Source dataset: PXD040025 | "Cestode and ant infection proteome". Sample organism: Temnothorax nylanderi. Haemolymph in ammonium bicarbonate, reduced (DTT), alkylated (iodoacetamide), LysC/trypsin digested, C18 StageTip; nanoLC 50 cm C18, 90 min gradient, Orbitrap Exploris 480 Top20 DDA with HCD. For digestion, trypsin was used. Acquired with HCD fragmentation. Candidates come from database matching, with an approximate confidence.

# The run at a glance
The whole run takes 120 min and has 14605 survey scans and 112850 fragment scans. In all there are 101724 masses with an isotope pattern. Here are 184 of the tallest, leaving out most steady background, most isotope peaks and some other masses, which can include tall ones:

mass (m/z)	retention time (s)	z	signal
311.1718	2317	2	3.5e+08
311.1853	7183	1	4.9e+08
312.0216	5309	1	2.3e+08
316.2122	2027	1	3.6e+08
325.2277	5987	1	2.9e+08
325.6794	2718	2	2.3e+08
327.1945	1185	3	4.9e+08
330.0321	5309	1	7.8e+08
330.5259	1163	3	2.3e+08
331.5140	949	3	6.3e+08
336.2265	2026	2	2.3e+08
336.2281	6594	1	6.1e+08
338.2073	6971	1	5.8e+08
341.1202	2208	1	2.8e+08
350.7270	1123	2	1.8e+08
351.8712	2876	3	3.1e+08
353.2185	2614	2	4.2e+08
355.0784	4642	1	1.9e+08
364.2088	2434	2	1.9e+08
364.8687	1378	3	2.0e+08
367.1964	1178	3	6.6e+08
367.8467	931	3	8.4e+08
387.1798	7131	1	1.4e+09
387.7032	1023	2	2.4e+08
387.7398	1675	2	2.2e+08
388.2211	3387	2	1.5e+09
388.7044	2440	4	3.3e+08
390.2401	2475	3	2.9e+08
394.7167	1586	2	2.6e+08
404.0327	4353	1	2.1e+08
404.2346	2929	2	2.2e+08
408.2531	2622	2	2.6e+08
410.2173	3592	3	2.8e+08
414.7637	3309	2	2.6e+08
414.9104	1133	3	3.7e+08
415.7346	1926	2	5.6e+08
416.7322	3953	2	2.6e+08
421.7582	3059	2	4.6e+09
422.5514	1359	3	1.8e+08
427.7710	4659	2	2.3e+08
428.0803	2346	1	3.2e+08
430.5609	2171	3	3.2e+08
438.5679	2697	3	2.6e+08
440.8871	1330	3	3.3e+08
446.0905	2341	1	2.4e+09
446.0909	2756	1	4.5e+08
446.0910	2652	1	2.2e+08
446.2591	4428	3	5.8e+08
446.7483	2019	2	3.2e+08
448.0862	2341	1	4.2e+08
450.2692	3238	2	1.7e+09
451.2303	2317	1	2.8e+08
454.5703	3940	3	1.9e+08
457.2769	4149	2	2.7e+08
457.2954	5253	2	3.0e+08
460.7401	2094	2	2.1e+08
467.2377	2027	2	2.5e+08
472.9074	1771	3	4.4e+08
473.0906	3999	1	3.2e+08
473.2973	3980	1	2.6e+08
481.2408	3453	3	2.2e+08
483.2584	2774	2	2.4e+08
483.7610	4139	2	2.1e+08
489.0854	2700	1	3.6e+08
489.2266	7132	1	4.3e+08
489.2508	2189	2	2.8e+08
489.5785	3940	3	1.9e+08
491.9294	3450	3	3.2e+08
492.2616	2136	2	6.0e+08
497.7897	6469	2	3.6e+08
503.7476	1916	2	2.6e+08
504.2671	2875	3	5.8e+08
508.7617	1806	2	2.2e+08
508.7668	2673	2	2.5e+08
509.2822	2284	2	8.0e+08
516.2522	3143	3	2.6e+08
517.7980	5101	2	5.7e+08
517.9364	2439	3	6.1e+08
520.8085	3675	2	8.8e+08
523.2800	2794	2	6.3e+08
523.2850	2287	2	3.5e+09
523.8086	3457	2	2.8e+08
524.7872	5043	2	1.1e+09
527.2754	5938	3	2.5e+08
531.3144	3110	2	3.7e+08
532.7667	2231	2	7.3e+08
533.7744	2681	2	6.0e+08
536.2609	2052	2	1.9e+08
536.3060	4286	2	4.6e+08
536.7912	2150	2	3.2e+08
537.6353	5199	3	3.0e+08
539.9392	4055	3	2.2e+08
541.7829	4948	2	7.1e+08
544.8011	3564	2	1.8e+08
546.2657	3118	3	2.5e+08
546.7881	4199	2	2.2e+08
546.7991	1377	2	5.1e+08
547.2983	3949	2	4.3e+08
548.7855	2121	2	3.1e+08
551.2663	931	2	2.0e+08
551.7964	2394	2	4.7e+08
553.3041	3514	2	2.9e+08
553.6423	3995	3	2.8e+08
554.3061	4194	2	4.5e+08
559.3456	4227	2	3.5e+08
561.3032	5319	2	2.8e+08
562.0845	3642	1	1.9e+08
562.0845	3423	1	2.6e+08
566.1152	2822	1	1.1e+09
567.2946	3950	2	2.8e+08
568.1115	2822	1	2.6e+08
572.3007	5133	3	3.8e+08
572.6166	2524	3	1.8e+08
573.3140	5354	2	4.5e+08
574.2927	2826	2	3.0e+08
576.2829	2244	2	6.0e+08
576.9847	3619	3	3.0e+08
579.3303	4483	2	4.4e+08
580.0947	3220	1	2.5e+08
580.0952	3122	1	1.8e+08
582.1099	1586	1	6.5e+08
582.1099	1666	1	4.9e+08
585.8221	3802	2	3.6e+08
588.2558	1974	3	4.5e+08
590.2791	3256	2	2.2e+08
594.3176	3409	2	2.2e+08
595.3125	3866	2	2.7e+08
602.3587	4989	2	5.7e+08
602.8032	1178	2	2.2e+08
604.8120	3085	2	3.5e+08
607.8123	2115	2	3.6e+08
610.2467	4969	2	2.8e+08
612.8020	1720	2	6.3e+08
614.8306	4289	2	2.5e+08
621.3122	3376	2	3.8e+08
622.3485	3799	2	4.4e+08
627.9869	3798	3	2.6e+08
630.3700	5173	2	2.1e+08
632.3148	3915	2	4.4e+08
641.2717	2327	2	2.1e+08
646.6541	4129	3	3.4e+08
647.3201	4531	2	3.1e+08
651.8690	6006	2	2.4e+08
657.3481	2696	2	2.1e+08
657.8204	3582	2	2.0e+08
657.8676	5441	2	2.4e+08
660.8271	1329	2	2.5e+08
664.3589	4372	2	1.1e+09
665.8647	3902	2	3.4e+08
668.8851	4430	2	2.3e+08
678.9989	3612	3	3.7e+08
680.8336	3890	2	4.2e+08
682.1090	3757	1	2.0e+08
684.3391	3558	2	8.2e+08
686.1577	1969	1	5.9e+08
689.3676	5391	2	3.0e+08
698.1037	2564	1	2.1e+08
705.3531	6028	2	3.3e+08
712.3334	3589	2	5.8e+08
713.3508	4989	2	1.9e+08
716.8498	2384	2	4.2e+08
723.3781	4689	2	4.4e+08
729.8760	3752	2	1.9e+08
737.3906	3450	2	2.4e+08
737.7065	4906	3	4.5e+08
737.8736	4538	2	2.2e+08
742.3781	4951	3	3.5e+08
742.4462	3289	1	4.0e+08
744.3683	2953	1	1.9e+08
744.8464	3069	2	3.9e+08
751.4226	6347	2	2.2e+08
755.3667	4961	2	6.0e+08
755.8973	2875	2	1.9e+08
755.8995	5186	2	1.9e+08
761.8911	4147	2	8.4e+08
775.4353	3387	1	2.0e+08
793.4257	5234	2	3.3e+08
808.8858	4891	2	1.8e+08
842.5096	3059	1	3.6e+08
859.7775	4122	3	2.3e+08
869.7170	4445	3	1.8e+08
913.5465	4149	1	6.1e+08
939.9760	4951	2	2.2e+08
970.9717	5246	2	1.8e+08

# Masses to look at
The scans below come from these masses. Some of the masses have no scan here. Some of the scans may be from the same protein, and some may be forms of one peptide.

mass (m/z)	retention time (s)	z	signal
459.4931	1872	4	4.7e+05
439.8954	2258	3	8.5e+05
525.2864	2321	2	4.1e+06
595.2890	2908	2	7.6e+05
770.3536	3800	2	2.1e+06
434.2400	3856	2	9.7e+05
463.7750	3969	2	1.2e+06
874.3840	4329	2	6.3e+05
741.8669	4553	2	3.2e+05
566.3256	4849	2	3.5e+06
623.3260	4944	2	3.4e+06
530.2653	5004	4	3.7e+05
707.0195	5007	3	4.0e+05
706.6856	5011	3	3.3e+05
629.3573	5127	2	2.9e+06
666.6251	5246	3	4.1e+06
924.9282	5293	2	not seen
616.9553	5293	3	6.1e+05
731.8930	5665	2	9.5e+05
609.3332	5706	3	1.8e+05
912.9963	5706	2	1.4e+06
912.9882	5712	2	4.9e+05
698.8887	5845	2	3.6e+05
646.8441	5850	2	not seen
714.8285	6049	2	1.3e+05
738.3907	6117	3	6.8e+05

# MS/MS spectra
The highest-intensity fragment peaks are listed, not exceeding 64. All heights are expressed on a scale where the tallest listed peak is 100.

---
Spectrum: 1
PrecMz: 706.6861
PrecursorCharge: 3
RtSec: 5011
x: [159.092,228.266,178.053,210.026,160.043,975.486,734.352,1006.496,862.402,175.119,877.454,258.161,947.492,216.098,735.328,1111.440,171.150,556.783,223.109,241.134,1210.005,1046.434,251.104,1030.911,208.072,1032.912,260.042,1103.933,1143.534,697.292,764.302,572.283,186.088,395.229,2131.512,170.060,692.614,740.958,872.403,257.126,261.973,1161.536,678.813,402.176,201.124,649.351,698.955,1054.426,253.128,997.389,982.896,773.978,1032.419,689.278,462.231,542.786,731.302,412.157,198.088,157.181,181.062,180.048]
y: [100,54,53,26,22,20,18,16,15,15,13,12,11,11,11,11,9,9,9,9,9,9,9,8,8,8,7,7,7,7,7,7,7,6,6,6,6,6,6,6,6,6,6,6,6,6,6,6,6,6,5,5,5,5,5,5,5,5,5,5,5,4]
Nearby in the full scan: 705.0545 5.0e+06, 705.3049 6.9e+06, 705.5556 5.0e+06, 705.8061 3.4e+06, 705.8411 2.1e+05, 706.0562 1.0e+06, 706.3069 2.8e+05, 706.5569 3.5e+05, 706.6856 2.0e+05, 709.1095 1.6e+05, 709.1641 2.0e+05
Proposed peptide: IRSDFDQLHEDIQQAFR
Probability: 99%
Other candidates: none
Protein: H(+)-transporting two-sector ATPase (LOC112459655, A0A6J1QBK4, Temnothorax curvispinosus)
Assignments: 175.119 y1+, 556.783 b9++, 572.283 y9++, 649.351 y5+, 678.813 b11++, 734.352 b6+, 862.402 b7+, 872.403 y14-H2O++, 877.454 y7+, 947.492 a8+, 975.486 b8+, 1006.496 y8+, 1143.534 y9+

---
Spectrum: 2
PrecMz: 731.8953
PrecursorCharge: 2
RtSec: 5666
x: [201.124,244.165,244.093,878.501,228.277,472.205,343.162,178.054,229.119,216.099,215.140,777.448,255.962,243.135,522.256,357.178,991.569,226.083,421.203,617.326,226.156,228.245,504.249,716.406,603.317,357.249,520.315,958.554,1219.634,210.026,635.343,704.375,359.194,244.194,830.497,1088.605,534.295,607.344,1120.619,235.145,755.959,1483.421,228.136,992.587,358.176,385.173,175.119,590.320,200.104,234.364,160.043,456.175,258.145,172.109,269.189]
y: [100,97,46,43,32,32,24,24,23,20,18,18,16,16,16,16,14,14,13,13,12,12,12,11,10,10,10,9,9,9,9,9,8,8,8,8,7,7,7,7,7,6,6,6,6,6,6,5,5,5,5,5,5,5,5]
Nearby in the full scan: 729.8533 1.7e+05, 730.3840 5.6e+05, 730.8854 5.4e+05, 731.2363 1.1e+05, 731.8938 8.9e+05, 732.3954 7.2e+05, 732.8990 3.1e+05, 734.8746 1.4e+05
Proposed peptide: DINELTGSIYIPK
Probability: 98%
Other candidates: none
Protein: H(+)-transporting two-sector ATPase (LOC112459655, A0A6J1QBK4, Temnothorax curvispinosus)
Assignments: 201.124 a2+, 215.140 int(LT), 216.099 int(NE-CO), 226.083 int(NE-H2O), 226.156 y2-H2O+, 228.136 int(IN), 229.119 b2+, 243.135 int(EL), 244.093 int(NE), 244.165 y2+, 258.145 int(GSI), 343.162 b3+, 357.178 int(INE), 357.249 y3+, 359.194 int(LTGS), 472.205 b4+, 520.315 y4+, 777.448 y7+, 878.501 y8+, 991.569 y9+, 1120.619 y10+, 1219.634 b11+

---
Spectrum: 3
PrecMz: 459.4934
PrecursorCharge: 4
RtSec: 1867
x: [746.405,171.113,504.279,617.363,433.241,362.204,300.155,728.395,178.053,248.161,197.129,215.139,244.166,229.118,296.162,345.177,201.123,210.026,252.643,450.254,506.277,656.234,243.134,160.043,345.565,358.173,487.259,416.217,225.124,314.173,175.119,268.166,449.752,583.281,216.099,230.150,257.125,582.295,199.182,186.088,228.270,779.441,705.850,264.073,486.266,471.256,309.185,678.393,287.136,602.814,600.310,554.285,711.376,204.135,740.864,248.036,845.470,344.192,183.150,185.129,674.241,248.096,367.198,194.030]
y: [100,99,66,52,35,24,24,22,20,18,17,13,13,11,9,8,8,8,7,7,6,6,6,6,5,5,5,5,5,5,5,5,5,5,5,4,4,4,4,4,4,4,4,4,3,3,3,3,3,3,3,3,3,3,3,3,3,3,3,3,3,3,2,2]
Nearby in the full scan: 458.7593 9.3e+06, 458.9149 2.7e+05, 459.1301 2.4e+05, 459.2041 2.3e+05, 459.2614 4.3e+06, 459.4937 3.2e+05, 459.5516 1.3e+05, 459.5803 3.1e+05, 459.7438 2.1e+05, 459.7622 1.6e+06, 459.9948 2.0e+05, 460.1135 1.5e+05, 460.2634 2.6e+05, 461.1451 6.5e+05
Proposed peptide: ETTEPHKHKEILESR selected as M+1
Probability: 90%
Other candidates: none
Protein: Transcription initiation factor TFIID subunit 3-like isoform X1 (LOC112468705, A0A6J1RFN1, Temnothorax curvispinosus)
Assignments: 175.119 y1+, 252.643 y4++, 309.185 y5++, 486.266 y4-H2O+, 504.279 y4+, 617.363 y5+, 728.395 y6-H2O+, 746.405 y6+

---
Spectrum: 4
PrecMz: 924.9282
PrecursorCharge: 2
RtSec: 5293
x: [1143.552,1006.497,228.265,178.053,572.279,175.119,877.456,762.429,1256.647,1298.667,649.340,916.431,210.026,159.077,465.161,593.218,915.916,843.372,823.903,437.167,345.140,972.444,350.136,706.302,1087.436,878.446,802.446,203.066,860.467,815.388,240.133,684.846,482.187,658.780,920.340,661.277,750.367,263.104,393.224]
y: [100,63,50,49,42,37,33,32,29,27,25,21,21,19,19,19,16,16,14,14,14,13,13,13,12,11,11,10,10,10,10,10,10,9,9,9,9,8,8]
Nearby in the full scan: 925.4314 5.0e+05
Relative to scan 1, the neutral mass is about 269.19 Da lighter. The peaks in common include scan 1's y1+, y5+, y7+, y8+, y9+ and y9++. Shifted by that mass: that scan's b6+ to 465.161 (b4+ here), b7+ to 593.218 (b5+ here), b8+ to 706.302 (b6+ here).
Proposed peptide: SDFDQLHEDIQQAFR
Probability: 99%
Other candidates: none
Protein: H(+)-transporting two-sector ATPase (LOC112459655, A0A6J1QBK4, Temnothorax curvispinosus)
Assignments: 175.119 y1+, 203.066 b2+, 263.104 int(DF), 350.136 b3+, 393.224 y3+, 437.167 a4+, 465.161 b4+, 572.279 y9++, 593.218 b5+, 649.340 y5+, 706.302 b6+, 750.367 y12++, 762.429 y6+, 815.388 y13-NH3++, 823.903 y13++, 843.372 b7+, 877.456 y7+, 915.916 prec-H2O++, 916.431 prec-NH3++, 1006.497 y8+, 1087.436 b9+, 1143.552 y9+, 1256.647 y10+

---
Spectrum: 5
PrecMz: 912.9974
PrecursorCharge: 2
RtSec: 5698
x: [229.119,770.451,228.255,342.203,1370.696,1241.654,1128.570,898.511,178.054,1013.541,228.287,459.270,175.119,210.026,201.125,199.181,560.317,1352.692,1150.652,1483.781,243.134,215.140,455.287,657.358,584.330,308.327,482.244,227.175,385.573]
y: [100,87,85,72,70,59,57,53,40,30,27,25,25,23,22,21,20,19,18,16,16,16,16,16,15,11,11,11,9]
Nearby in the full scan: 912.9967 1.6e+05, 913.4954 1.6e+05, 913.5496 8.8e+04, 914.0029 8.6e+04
Proposed peptide: VELIELDDQPLTANVR
Probability: 90%
Other candidates: none
Protein: Luciferin 4-monooxygenase (LOC112457230, A0A6J1Q385, Temnothorax curvispinosus)
Assignments: 175.119 y1+, 199.181 int(LI-CO), 201.125 a2+, 215.140 int(LT), 227.175 int(LI), 229.119 b2+, 243.134 int(EL), 342.203 b3+, 455.287 b4+, 459.270 y4+, 560.317 y5+, 584.330 b5+, 770.451 y7+, 898.511 y8+, 1013.541 y9+, 1128.570 y10+, 1241.654 y11+, 1352.692 y12-H2O+, 1370.696 y12+, 1483.781 y13+

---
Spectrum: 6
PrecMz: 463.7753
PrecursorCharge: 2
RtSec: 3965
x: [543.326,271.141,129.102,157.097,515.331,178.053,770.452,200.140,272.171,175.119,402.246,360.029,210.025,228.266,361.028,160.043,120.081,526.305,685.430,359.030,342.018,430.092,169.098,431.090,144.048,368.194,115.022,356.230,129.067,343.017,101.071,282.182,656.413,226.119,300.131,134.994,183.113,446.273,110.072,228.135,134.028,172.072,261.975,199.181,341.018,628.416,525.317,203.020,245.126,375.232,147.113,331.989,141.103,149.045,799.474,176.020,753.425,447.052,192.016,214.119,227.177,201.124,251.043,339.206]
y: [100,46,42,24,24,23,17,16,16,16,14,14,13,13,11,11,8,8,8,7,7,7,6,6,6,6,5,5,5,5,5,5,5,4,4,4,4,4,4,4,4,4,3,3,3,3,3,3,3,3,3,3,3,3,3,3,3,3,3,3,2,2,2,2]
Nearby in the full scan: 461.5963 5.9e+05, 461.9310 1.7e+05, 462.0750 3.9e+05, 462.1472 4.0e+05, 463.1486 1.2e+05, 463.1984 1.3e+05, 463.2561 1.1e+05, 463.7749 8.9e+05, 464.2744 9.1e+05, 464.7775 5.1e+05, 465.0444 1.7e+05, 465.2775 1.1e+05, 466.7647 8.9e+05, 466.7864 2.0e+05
Proposed peptide: GVNIPALSR
Probability: 99%
Other candidates: none
Protein: H(+)-transporting two-sector ATPase (LOC112459655, A0A6J1QBK4, Temnothorax curvispinosus)
Assignments: 129.102 a2+, 141.103 int(PA-CO), 157.097 b2+, 169.098 int(PA), 175.119 y1+, 183.113 int(LS-H2O), 200.140 int(NI-CO), 201.124 int(LS), 214.119 int(VN), 228.135 int(NI), 245.126 y2-NH3+, 271.141 b3+, 282.182 int(IPA), 375.232 y3+, 446.273 y4+, 525.317 y5-H2O+, 526.305 y5-NH3+, 543.326 y5+, 656.413 y6+, 753.425 y7-NH3+, 770.452 y7+

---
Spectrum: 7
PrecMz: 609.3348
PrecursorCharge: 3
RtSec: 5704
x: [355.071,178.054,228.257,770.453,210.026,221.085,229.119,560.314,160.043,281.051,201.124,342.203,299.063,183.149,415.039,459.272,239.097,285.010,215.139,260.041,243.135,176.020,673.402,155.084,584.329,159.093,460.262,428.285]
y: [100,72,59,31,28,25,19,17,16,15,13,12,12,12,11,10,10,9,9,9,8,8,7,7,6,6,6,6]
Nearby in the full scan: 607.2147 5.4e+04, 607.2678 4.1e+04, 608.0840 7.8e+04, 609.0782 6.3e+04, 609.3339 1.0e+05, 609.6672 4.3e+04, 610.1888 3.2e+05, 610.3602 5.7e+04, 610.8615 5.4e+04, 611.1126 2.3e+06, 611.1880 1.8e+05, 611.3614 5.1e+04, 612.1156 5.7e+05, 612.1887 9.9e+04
Proposed peptide: VELIELDDQPLTANVR selected as M+1
Probability: 90%
Other candidates: none
Protein: Luciferin 4-monooxygenase (LOC112457230, A0A6J1Q385, Temnothorax curvispinosus)
Assignments: 201.124 a2+, 229.119 b2+, 342.203 b3+, 459.272 y4+, 560.314 y5+, 584.329 b5+, 673.402 y6+, 770.453 y7+

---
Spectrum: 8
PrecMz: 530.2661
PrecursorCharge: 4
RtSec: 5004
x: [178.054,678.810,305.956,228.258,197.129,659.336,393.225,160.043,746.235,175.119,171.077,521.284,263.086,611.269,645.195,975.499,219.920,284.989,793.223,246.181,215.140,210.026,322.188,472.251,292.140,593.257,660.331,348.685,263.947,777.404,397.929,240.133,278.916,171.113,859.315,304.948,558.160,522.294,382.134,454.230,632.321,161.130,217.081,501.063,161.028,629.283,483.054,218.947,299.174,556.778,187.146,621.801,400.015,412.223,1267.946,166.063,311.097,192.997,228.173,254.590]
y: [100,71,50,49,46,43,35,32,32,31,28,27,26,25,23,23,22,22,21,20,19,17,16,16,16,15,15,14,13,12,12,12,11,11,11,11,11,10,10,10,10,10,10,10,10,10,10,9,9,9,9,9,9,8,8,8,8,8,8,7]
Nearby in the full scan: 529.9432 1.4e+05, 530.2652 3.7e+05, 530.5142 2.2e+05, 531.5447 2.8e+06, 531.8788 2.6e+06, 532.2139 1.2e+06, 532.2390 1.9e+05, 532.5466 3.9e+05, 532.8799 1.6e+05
The same neutral mass as scan 1, at another charge and at about the same time. The peaks in common include that scan's b8+, b9++, b11++ and y1+.
Proposed peptide: IRSDFDQLHEDIQQAFR
Probability: 99%
Other candidates: none
Protein: H(+)-transporting two-sector ATPase (LOC112459655, A0A6J1QBK4, Temnothorax curvispinosus)
Assignments: 175.119 y1+, 322.188 y2+, 382.134 int(HED), 393.225 y3+, 472.251 b4+, 521.284 y4+, 556.778 b9++, 632.321 y5-NH3+, 678.810 b11++, 975.499 b8+

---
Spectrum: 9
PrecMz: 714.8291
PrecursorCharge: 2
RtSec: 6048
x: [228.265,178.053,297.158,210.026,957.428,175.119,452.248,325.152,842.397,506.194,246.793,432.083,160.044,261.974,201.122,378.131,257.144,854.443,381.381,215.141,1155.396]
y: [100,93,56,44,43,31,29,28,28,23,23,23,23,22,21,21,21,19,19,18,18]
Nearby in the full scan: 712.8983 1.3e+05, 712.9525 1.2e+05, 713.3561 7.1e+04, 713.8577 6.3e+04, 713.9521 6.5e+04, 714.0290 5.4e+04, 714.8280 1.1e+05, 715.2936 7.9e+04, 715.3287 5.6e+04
Proposed peptide: no reliable match

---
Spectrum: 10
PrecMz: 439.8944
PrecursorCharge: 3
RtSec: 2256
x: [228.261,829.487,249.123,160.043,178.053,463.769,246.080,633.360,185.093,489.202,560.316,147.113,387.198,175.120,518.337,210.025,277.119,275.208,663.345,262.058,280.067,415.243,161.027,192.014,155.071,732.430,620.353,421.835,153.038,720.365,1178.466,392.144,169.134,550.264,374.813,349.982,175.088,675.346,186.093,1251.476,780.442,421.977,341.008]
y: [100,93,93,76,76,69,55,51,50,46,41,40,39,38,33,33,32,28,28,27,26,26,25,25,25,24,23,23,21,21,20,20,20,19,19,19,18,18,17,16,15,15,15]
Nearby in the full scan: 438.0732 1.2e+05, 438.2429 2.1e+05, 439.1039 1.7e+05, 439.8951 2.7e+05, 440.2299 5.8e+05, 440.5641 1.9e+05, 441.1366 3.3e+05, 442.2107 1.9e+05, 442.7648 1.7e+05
Proposed peptide: FEDPPVDSGVKK
Probability: 99%
Other candidates: none
Protein: ATP synthase-coupling factor 6, mitochondrial (DBV15_05491, A0A4S2KCE3, Temnothorax longispinosus)
Assignments: 147.113 y1+, 249.123 a2+, 275.208 y2+, 277.119 b2+, 392.144 b3+, 415.243 y8++, 463.769 y9++, 489.202 b4+, 518.337 y5+, 633.360 y6+, 732.430 y7+, 829.487 y8+

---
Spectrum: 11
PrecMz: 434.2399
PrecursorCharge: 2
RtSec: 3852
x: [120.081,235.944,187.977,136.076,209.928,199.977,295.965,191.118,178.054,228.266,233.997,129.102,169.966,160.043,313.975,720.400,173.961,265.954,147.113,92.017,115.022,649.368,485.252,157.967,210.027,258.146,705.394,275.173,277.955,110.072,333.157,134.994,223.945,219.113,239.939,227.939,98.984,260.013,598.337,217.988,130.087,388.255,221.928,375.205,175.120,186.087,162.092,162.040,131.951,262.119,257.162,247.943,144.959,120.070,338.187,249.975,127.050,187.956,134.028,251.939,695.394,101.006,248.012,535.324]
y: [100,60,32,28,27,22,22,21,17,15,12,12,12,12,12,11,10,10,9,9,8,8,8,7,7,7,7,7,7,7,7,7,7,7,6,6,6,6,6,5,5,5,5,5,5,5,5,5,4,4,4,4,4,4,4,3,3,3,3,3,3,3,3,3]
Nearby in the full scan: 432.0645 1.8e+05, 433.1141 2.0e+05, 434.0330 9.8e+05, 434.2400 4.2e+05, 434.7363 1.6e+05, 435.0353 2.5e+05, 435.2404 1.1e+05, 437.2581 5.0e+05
Proposed peptide: FANFLQK
Probability: 99%
Other candidates: none
Protein: Luciferin 4-monooxygenase (LOC112457230, A0A6J1Q385, Temnothorax curvispinosus)
Assignments: 120.081 Imm-F, 129.102 y1-H2O+, 130.087 y1-NH3+, 147.113 y1+, 191.118 a2+, 219.113 b2+, 257.162 y2-H2O+, 258.146 y2-NH3+, 275.173 y2+, 333.157 b3+, 375.205 int(NFL), 388.255 y3+, 535.324 y4+, 649.368 y5+, 720.400 y6+

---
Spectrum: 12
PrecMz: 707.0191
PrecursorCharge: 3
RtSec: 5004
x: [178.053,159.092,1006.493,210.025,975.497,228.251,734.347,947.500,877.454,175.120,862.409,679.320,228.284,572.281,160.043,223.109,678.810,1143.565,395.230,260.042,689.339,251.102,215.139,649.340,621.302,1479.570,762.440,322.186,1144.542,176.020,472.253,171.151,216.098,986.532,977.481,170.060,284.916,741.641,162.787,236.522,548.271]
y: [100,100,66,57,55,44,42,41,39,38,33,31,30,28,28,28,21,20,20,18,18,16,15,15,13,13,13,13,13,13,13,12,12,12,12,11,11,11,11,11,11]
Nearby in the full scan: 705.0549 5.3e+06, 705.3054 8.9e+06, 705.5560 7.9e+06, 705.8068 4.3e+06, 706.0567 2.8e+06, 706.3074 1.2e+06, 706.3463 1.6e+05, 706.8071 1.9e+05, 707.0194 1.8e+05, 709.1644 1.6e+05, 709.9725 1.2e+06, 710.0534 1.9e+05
Proposed peptide: IRSDFDQLHEDIQQAFR selected as M+1
Probability: 99%
Other candidates: none
Protein: H(+)-transporting two-sector ATPase (LOC112459655, A0A6J1QBK4, Temnothorax curvispinosus)
Assignments: 175.120 y1+, 322.186 y2+, 472.253 b4+, 548.271 b9-NH3++, 572.281 y9++, 621.302 b10++, 649.340 y5+, 678.810 b11++, 734.347 b6+, 762.440 y6+, 862.409 b7+, 877.454 y7+, 947.500 a8+, 975.497 b8+, 1006.493 y8+, 1143.565 y9+

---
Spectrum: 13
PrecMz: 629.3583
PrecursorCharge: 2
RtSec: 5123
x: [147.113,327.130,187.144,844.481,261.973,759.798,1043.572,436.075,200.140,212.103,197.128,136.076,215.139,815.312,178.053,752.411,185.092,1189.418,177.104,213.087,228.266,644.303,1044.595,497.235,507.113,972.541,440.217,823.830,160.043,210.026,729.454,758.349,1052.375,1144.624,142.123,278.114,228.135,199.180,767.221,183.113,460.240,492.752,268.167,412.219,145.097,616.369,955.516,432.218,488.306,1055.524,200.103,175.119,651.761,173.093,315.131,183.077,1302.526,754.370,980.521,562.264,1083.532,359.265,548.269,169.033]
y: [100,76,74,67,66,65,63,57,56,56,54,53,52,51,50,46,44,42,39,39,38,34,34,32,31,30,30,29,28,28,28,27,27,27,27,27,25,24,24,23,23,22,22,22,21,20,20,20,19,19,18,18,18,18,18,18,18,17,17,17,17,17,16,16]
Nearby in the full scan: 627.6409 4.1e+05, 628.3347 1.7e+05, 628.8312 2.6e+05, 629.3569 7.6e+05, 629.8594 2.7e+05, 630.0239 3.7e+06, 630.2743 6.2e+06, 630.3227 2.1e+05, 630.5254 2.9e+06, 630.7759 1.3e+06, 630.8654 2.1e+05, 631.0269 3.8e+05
Proposed peptide: ITAQDLQELVK
Probability: 99%
Other candidates: none
Protein: Luciferin 4-monooxygenase (LOC112457230, A0A6J1Q385, Temnothorax curvispinosus)
Assignments: 147.113 y1+, 187.144 a2+, 197.128 b2-H2O+, 215.139 b2+, 268.167 b3-H2O+, 315.131 int(AQD), 359.265 y3+, 488.306 y4+, 616.369 y5+, 729.454 y6+, 844.481 y7+, 955.516 y8-NH3+, 972.541 y8+, 1043.572 y9+, 1144.624 y10+

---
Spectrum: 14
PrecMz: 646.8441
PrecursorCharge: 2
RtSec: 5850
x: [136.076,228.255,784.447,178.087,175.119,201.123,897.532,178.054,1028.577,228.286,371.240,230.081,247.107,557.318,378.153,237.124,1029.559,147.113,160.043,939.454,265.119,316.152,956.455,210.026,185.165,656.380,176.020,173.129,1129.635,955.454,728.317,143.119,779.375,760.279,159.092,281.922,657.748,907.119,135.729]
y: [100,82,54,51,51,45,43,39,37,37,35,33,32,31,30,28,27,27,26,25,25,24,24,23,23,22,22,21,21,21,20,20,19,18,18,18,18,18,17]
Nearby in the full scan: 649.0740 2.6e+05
Proposed peptide: YTMLQVWPVR
Probability: 99%
Other candidates: none
Protein: H(+)-transporting two-sector ATPase (LOC112459655, A0A6J1QBK4, Temnothorax curvispinosus)
Assignments: 136.076 Imm-Y, 159.092 Imm-W, 175.119 y1+, 237.124 a2+, 247.107 b2-H2O+, 265.119 b2+, 371.240 y3+, 378.153 b3-H2O+, 557.318 y4+, 656.380 y5+, 784.447 y6+, 897.532 y7+, 1028.577 y8+, 1129.635 y9+

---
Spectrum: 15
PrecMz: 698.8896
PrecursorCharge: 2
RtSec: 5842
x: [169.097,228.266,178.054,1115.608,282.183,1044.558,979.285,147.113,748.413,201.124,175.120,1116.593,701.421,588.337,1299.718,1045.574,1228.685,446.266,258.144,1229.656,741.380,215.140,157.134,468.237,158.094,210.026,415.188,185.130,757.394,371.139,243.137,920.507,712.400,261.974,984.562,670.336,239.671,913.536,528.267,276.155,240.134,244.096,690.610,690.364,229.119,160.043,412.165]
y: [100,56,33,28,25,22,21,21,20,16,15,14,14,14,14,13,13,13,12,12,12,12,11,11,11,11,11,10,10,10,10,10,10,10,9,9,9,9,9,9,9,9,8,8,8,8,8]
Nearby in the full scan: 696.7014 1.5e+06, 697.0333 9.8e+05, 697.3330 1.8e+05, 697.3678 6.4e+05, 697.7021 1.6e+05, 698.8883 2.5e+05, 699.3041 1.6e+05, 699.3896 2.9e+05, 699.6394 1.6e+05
Proposed peptide: PAIADDILAAAVEK
Probability: 99%
Other candidates: none
Protein: Glucose-methanol-choline oxidoreductase N-terminal domain-containing protein (DBV15_01942, A0A4S2KXT2, Temnothorax longispinosus)
Assignments: 147.113 y1+, 157.134 int(AI-CO), 169.097 b2+, 185.130 int(AI), 201.124 int(DI-CO), 229.119 int(DI), 258.144 y2-H2O+, 276.155 y2+, 282.183 b3+, 446.266 y4+, 588.337 y6+, 701.421 y7+, 1044.558 y10+, 1115.608 y11+, 1228.685 y12+, 1299.718 y13+

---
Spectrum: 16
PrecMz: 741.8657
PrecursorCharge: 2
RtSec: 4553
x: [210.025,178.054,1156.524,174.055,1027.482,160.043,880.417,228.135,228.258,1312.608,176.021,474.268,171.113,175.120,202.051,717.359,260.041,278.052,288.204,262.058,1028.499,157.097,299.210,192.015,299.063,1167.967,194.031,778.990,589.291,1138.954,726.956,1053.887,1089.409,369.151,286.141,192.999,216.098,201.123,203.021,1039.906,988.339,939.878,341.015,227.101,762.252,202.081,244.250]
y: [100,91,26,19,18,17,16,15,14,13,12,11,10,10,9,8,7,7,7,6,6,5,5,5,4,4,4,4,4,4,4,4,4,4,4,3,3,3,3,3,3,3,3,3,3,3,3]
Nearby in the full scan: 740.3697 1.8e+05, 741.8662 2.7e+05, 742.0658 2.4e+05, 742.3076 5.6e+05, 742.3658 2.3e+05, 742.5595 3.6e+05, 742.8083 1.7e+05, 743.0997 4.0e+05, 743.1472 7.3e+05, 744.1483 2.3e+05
Proposed peptide: AVGVEFYQDGELR
Probability: 99%
Other candidates: none
Protein: Glucose-methanol-choline oxidoreductase N-terminal domain-containing protein (DBV15_01942, A0A4S2KXT2, Temnothorax longispinosus)
Assignments: 171.113 b2+, 175.120 y1+, 228.135 b3+, 286.141 int(GVE), 288.204 y2+, 474.268 y4+, 589.291 y5+, 717.359 y6+, 880.417 y7+, 1027.482 y8+, 1156.524 y9+, 1312.608 y11+

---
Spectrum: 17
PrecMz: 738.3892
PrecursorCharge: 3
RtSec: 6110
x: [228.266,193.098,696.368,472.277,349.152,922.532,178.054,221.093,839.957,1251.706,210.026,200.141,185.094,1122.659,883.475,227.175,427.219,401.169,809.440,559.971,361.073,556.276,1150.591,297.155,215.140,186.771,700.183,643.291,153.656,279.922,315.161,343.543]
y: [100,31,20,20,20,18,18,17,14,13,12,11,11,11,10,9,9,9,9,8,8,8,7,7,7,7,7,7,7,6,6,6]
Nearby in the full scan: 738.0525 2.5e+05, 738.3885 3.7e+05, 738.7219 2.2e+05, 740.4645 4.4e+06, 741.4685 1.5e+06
Proposed peptide: GYQVSPSEIETVLLSHPEVK selected as M+1
Probability: 90%
Other candidates: none
Protein: Luciferin 4-monooxygenase (LOC112457230, A0A6J1Q385, Temnothorax curvispinosus)
Assignments: 193.098 a2+, 221.093 b2+, 349.152 b3+, 401.169 int(SPSE), 427.219 int(PSEI), 472.277 y4+, 696.368 y6+, 809.440 y7+, 922.532 y8+, 1122.659 y10+, 1251.706 y11+

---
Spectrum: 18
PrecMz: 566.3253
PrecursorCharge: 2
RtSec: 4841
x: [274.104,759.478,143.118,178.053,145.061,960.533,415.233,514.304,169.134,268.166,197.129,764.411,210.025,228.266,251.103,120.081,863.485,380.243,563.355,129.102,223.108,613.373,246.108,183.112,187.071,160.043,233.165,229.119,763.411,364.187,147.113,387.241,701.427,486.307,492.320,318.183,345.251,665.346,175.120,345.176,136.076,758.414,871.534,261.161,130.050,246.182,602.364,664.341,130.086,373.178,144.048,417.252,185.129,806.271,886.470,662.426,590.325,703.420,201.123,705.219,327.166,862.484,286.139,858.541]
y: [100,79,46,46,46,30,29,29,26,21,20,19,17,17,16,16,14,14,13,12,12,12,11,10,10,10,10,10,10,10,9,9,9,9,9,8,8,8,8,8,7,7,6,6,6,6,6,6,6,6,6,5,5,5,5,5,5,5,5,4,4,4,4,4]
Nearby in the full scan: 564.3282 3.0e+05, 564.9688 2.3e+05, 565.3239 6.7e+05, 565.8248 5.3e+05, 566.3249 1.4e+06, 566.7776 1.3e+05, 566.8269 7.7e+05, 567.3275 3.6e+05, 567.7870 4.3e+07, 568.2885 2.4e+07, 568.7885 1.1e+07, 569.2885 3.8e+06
Proposed peptide: SGEVPVAFVVK
Probability: 99%
Other candidates: none
Protein: Luciferin 4-monooxygenase (LOC112457230, A0A6J1Q385, Temnothorax curvispinosus)
Assignments: 120.081 Imm-F, 129.102 y1-H2O+, 130.086 y1-NH3+, 145.061 b2+, 147.113 y1+, 246.108 a3+, 246.182 y2+, 268.166 int(PVA), 274.104 b3+, 286.139 int(GEV), 318.183 int(VAF), 345.251 y3+, 380.243 y7++, 415.233 int(PVAF), 417.252 int(VAFV), 492.320 y4+, 514.304 int(PVAFV), 563.355 y5+, 613.373 int(PVAFVV), 662.426 y6+, 759.478 y7+, 858.541 y8+, 886.470 b9+

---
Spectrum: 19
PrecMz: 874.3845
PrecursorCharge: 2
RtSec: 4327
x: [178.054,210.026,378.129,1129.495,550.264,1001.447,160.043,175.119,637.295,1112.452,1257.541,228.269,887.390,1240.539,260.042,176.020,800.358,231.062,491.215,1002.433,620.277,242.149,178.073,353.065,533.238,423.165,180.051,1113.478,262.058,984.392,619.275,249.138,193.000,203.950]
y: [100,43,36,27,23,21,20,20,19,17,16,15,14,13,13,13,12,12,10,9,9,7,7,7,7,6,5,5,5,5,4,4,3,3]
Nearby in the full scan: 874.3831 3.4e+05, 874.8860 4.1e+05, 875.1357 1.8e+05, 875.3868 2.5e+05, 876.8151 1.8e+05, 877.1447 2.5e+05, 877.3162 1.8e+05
Proposed peptide: DDFLQQNSYSPYDR
Probability: 99%
Other candidates: none
Protein: H(+)-transporting two-sector ATPase (LOC112459655, A0A6J1QBK4, Temnothorax curvispinosus)
Assignments: 175.119 y1+, 231.062 b2+, 242.149 int(LQ), 378.129 b3+, 491.215 b4+, 533.238 y4-NH3+, 550.264 y4+, 619.275 b5+, 620.277 y5-NH3+, 637.295 y5+, 800.358 y6+, 887.390 y7+, 1001.447 y8+, 1129.495 y9+, 1240.539 y10-NH3+, 1257.541 y10+

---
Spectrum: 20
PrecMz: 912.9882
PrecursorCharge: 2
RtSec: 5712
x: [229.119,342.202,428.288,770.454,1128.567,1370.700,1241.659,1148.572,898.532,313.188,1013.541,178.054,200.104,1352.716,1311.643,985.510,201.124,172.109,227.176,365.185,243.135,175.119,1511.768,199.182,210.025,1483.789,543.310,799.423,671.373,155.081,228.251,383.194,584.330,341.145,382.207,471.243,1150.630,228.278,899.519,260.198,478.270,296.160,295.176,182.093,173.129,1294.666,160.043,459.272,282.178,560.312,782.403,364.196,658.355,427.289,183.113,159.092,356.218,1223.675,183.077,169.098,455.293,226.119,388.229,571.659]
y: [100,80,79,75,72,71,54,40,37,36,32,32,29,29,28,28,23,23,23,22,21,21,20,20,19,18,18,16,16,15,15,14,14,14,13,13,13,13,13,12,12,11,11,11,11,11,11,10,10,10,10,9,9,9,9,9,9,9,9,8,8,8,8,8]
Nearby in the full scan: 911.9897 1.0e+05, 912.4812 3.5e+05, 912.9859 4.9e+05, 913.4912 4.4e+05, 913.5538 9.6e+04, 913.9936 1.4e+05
Same precursor as scan 5 and at about the same time. The peaks in common include scan 5's y4+, y5+, y7+, y9+, y10+, y11+, y12+ and y13+.
Proposed peptide: VELIELDDQPLTANVR
Probability: 99%
Other candidates: none
Protein: Luciferin 4-monooxygenase (LOC112457230, A0A6J1Q385, Temnothorax curvispinosus)
Assignments: 175.119 y1+, 199.182 int(LI-CO), 201.124 a2+, 226.119 int(QP), 227.176 int(LI), 229.119 b2+, 243.135 int(EL), 341.145 int(DQP), 342.202 b3+, 356.218 int(ELI), 388.229 y3+, 427.289 a4+, 455.293 b4+, 459.272 y4+, 471.243 int(IELD), 560.312 y5+, 584.330 b5+, 770.454 y7+, 1013.541 y9+, 1128.567 y10+, 1241.659 y11+, 1370.700 y12+, 1483.789 y13+

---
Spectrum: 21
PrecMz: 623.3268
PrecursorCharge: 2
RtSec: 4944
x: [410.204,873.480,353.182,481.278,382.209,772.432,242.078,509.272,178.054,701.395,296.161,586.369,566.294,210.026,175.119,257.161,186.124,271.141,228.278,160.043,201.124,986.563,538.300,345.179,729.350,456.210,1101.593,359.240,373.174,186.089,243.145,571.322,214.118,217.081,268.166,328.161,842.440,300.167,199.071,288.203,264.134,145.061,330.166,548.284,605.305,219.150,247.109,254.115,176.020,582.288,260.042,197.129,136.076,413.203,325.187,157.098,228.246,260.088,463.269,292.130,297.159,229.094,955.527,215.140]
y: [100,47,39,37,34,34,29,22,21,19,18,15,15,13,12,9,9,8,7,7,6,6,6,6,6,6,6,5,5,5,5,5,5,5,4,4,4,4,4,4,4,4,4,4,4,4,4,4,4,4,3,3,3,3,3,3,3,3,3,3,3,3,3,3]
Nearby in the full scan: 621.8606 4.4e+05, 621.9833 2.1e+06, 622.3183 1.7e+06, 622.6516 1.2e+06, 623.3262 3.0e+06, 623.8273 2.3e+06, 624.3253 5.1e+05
Proposed peptide: GSDILGAIESAGR
Probability: 50%
Other candidates: other, probability 50%
Protein: Uncharacterized protein LOC112460324 (LOC112460324, A0A6J1QJK1, Temnothorax curvispinosus), if the peptide is right
Assignments: 145.061 b2+, 175.119 y1+, 242.078 b3-H2O+, 260.088 b3+, 345.179 a4+, 373.174 b4+, 873.480 y9+, 986.563 y10+, 1101.593 y11+

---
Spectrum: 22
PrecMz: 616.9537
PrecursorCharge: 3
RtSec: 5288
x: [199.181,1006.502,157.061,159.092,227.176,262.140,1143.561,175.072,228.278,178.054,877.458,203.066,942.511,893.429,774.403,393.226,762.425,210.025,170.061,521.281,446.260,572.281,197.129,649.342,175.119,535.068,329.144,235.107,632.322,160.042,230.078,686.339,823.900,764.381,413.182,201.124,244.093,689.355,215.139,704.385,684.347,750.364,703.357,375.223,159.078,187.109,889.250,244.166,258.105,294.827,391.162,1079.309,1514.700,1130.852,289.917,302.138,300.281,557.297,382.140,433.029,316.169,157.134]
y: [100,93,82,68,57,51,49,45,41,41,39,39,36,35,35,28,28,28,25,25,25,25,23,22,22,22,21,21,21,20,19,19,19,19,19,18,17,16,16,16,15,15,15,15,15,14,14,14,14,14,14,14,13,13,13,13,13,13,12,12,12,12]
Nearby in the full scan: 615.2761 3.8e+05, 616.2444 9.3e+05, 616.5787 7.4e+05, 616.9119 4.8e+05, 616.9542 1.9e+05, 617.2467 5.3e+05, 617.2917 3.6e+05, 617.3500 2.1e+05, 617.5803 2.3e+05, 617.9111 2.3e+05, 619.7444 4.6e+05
Same neutral mass as scan 4, in a different charge state and at about the same time. Shared peaks include scan 4's y5+, y6+, y7+, y8+, y9+, y9++, y12++ and y13++.
Proposed peptide: SDFDQLHEDIQQAFR
Probability: 99%
Other candidates: none
Protein: H(+)-transporting two-sector ATPase (LOC112459655, A0A6J1QBK4, Temnothorax curvispinosus)
Assignments: 175.072 a2+, 175.119 y1+, 203.066 b2+, 391.162 int(FDQ), 393.226 y3+, 413.182 b7-H2O++, 521.281 y4+, 572.281 y9++, 632.322 y5-NH3+, 649.342 y5+, 684.347 y11-NH3++, 750.364 y12++, 762.425 y6+, 823.900 y13++, 877.458 y7+, 1006.502 y8+, 1143.561 y9+

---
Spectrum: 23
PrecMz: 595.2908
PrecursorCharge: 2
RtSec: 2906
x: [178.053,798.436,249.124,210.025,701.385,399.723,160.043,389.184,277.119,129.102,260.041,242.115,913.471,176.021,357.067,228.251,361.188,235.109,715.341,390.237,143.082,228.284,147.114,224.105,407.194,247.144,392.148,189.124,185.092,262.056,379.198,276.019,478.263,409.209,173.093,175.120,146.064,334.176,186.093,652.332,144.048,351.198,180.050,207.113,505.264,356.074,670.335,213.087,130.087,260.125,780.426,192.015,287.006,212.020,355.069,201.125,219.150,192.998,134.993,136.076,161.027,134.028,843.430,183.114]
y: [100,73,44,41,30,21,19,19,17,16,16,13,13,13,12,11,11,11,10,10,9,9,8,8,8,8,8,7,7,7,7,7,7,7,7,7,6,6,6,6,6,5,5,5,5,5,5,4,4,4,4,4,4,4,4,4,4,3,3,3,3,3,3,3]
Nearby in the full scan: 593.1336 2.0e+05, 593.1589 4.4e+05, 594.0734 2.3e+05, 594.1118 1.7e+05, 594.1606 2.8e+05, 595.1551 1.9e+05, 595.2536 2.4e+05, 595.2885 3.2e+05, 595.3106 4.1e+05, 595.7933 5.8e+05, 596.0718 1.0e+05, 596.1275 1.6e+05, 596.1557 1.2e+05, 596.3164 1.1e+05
Relative to scan 10, this peptide measures about 128.09 Da lighter. Recurring here: that scan's b2+, b3+ and y1+. Moved by the same mass, divided by the ion's charge: that scan's y5+ to 390.237 (y4+ here), y6+ to 505.264 (y5+ here), y8+ to 701.385 (y7+ here), y8++ to 351.198 (y7++ here), y9++ to 399.723 (y8++ here).
Proposed peptide: FEDPPVDSGVK
Probability: 99%
Other candidates: none
Protein: ATP synthase-coupling factor 6, mitochondrial (DBV15_05491, A0A4S2KCE3, Temnothorax longispinosus)
Assignments: 129.102 y1-H2O+, 130.087 y1-NH3+, 147.114 y1+, 249.124 a2+, 277.119 b2+, 351.198 y7++, 390.237 y4+, 392.148 b3+, 399.723 y8++, 409.209 int(DPPV), 505.264 y5+, 701.385 y7+, 780.426 y8-H2O+, 798.436 y8+, 913.471 y9+

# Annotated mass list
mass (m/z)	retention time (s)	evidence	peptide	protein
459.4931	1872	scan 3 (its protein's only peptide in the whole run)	ETTEPHKHKEILESR selected as M+1	Transcription initiation factor TFIID subunit 3-like isoform X1 (A0A6J1RFN1) (rests on one peptide)
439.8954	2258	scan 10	FEDPPVDSGVKK	ATP synthase-coupling factor 6, mitochondrial (A0A4S2KCE3)
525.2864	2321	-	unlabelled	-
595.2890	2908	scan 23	FEDPPVDSGVK	ATP synthase-coupling factor 6, mitochondrial (A0A4S2KCE3)
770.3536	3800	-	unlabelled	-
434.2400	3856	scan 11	FANFLQK	Luciferin 4-monooxygenase (A0A6J1Q385)
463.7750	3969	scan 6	GVNIPALSR	H(+)-transporting two-sector ATPase (A0A6J1QBK4)
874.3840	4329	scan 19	DDFLQQNSYSPYDR	H(+)-transporting two-sector ATPase (A0A6J1QBK4)
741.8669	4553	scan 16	AVGVEFYQDGELR	Glucose-methanol-choline oxidoreductase N-terminal domain-containing protein (A0A4S2KXT2)
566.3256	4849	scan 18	SGEVPVAFVVK	Luciferin 4-monooxygenase (A0A6J1Q385)
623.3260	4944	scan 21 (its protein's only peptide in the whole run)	GSDILGAIESAGR (only a guess)	Uncharacterized protein LOC112460324 (A0A6J1QJK1), if the peptide is right (rests on one peptide)
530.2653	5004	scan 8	IRSDFDQLHEDIQQAFR	H(+)-transporting two-sector ATPase (A0A6J1QBK4)
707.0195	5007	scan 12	IRSDFDQLHEDIQQAFR selected as M+1	H(+)-transporting two-sector ATPase (A0A6J1QBK4)
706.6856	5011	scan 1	IRSDFDQLHEDIQQAFR	H(+)-transporting two-sector ATPase (A0A6J1QBK4)
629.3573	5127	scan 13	ITAQDLQELVK	Luciferin 4-monooxygenase (A0A6J1Q385)
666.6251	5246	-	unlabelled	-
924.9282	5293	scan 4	SDFDQLHEDIQQAFR	H(+)-transporting two-sector ATPase (A0A6J1QBK4)
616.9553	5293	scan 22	SDFDQLHEDIQQAFR	H(+)-transporting two-sector ATPase (A0A6J1QBK4)
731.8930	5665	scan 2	DINELTGSIYIPK	H(+)-transporting two-sector ATPase (A0A6J1QBK4)
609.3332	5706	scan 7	VELIELDDQPLTANVR selected as M+1	Luciferin 4-monooxygenase (A0A6J1Q385)
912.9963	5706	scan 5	VELIELDDQPLTANVR	Luciferin 4-monooxygenase (A0A6J1Q385)
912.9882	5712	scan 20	VELIELDDQPLTANVR	Luciferin 4-monooxygenase (A0A6J1Q385)
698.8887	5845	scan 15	PAIADDILAAAVEK	Glucose-methanol-choline oxidoreductase N-terminal domain-containing protein (A0A4S2KXT2)
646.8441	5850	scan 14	YTMLQVWPVR	H(+)-transporting two-sector ATPase (A0A6J1QBK4)
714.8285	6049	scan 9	unlabelled	-
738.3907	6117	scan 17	GYQVSPSEIETVLLSHPEVK selected as M+1	Luciferin 4-monooxygenase (A0A6J1Q385)

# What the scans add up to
- Scans 1, 2, 4, 6, 8, 12, 14, 19 and 22: 6 peptides of H(+)-transporting two-sector ATPase (LOC112459655, A0A6J1QBK4, Temnothorax curvispinosus). These scans cover residues 108-129, 202-211, 516-529 and 596-612 of its 616 residues.
- Scans 5, 7, 11, 13, 17, 18 and 20: 5 peptides of Luciferin 4-monooxygenase (LOC112457230, A0A6J1Q385, Temnothorax curvispinosus). These scans cover residues 56-62, 140-155, 441-460, 472-482 and 488-498 of its 537 residues.
- Scans 10 and 23: 2 peptides of ATP synthase-coupling factor 6, mitochondrial (DBV15_05491, A0A4S2KCE3, Temnothorax longispinosus). These scans cover residues 126-137 of its 137 residues.
- Scans 15 and 16: 2 peptides of Glucose-methanol-choline oxidoreductase N-terminal domain-containing protein (DBV15_01942, A0A4S2KXT2, Temnothorax longispinosus). These scans cover residues 230-243 and 306-318 of its 1202 residues.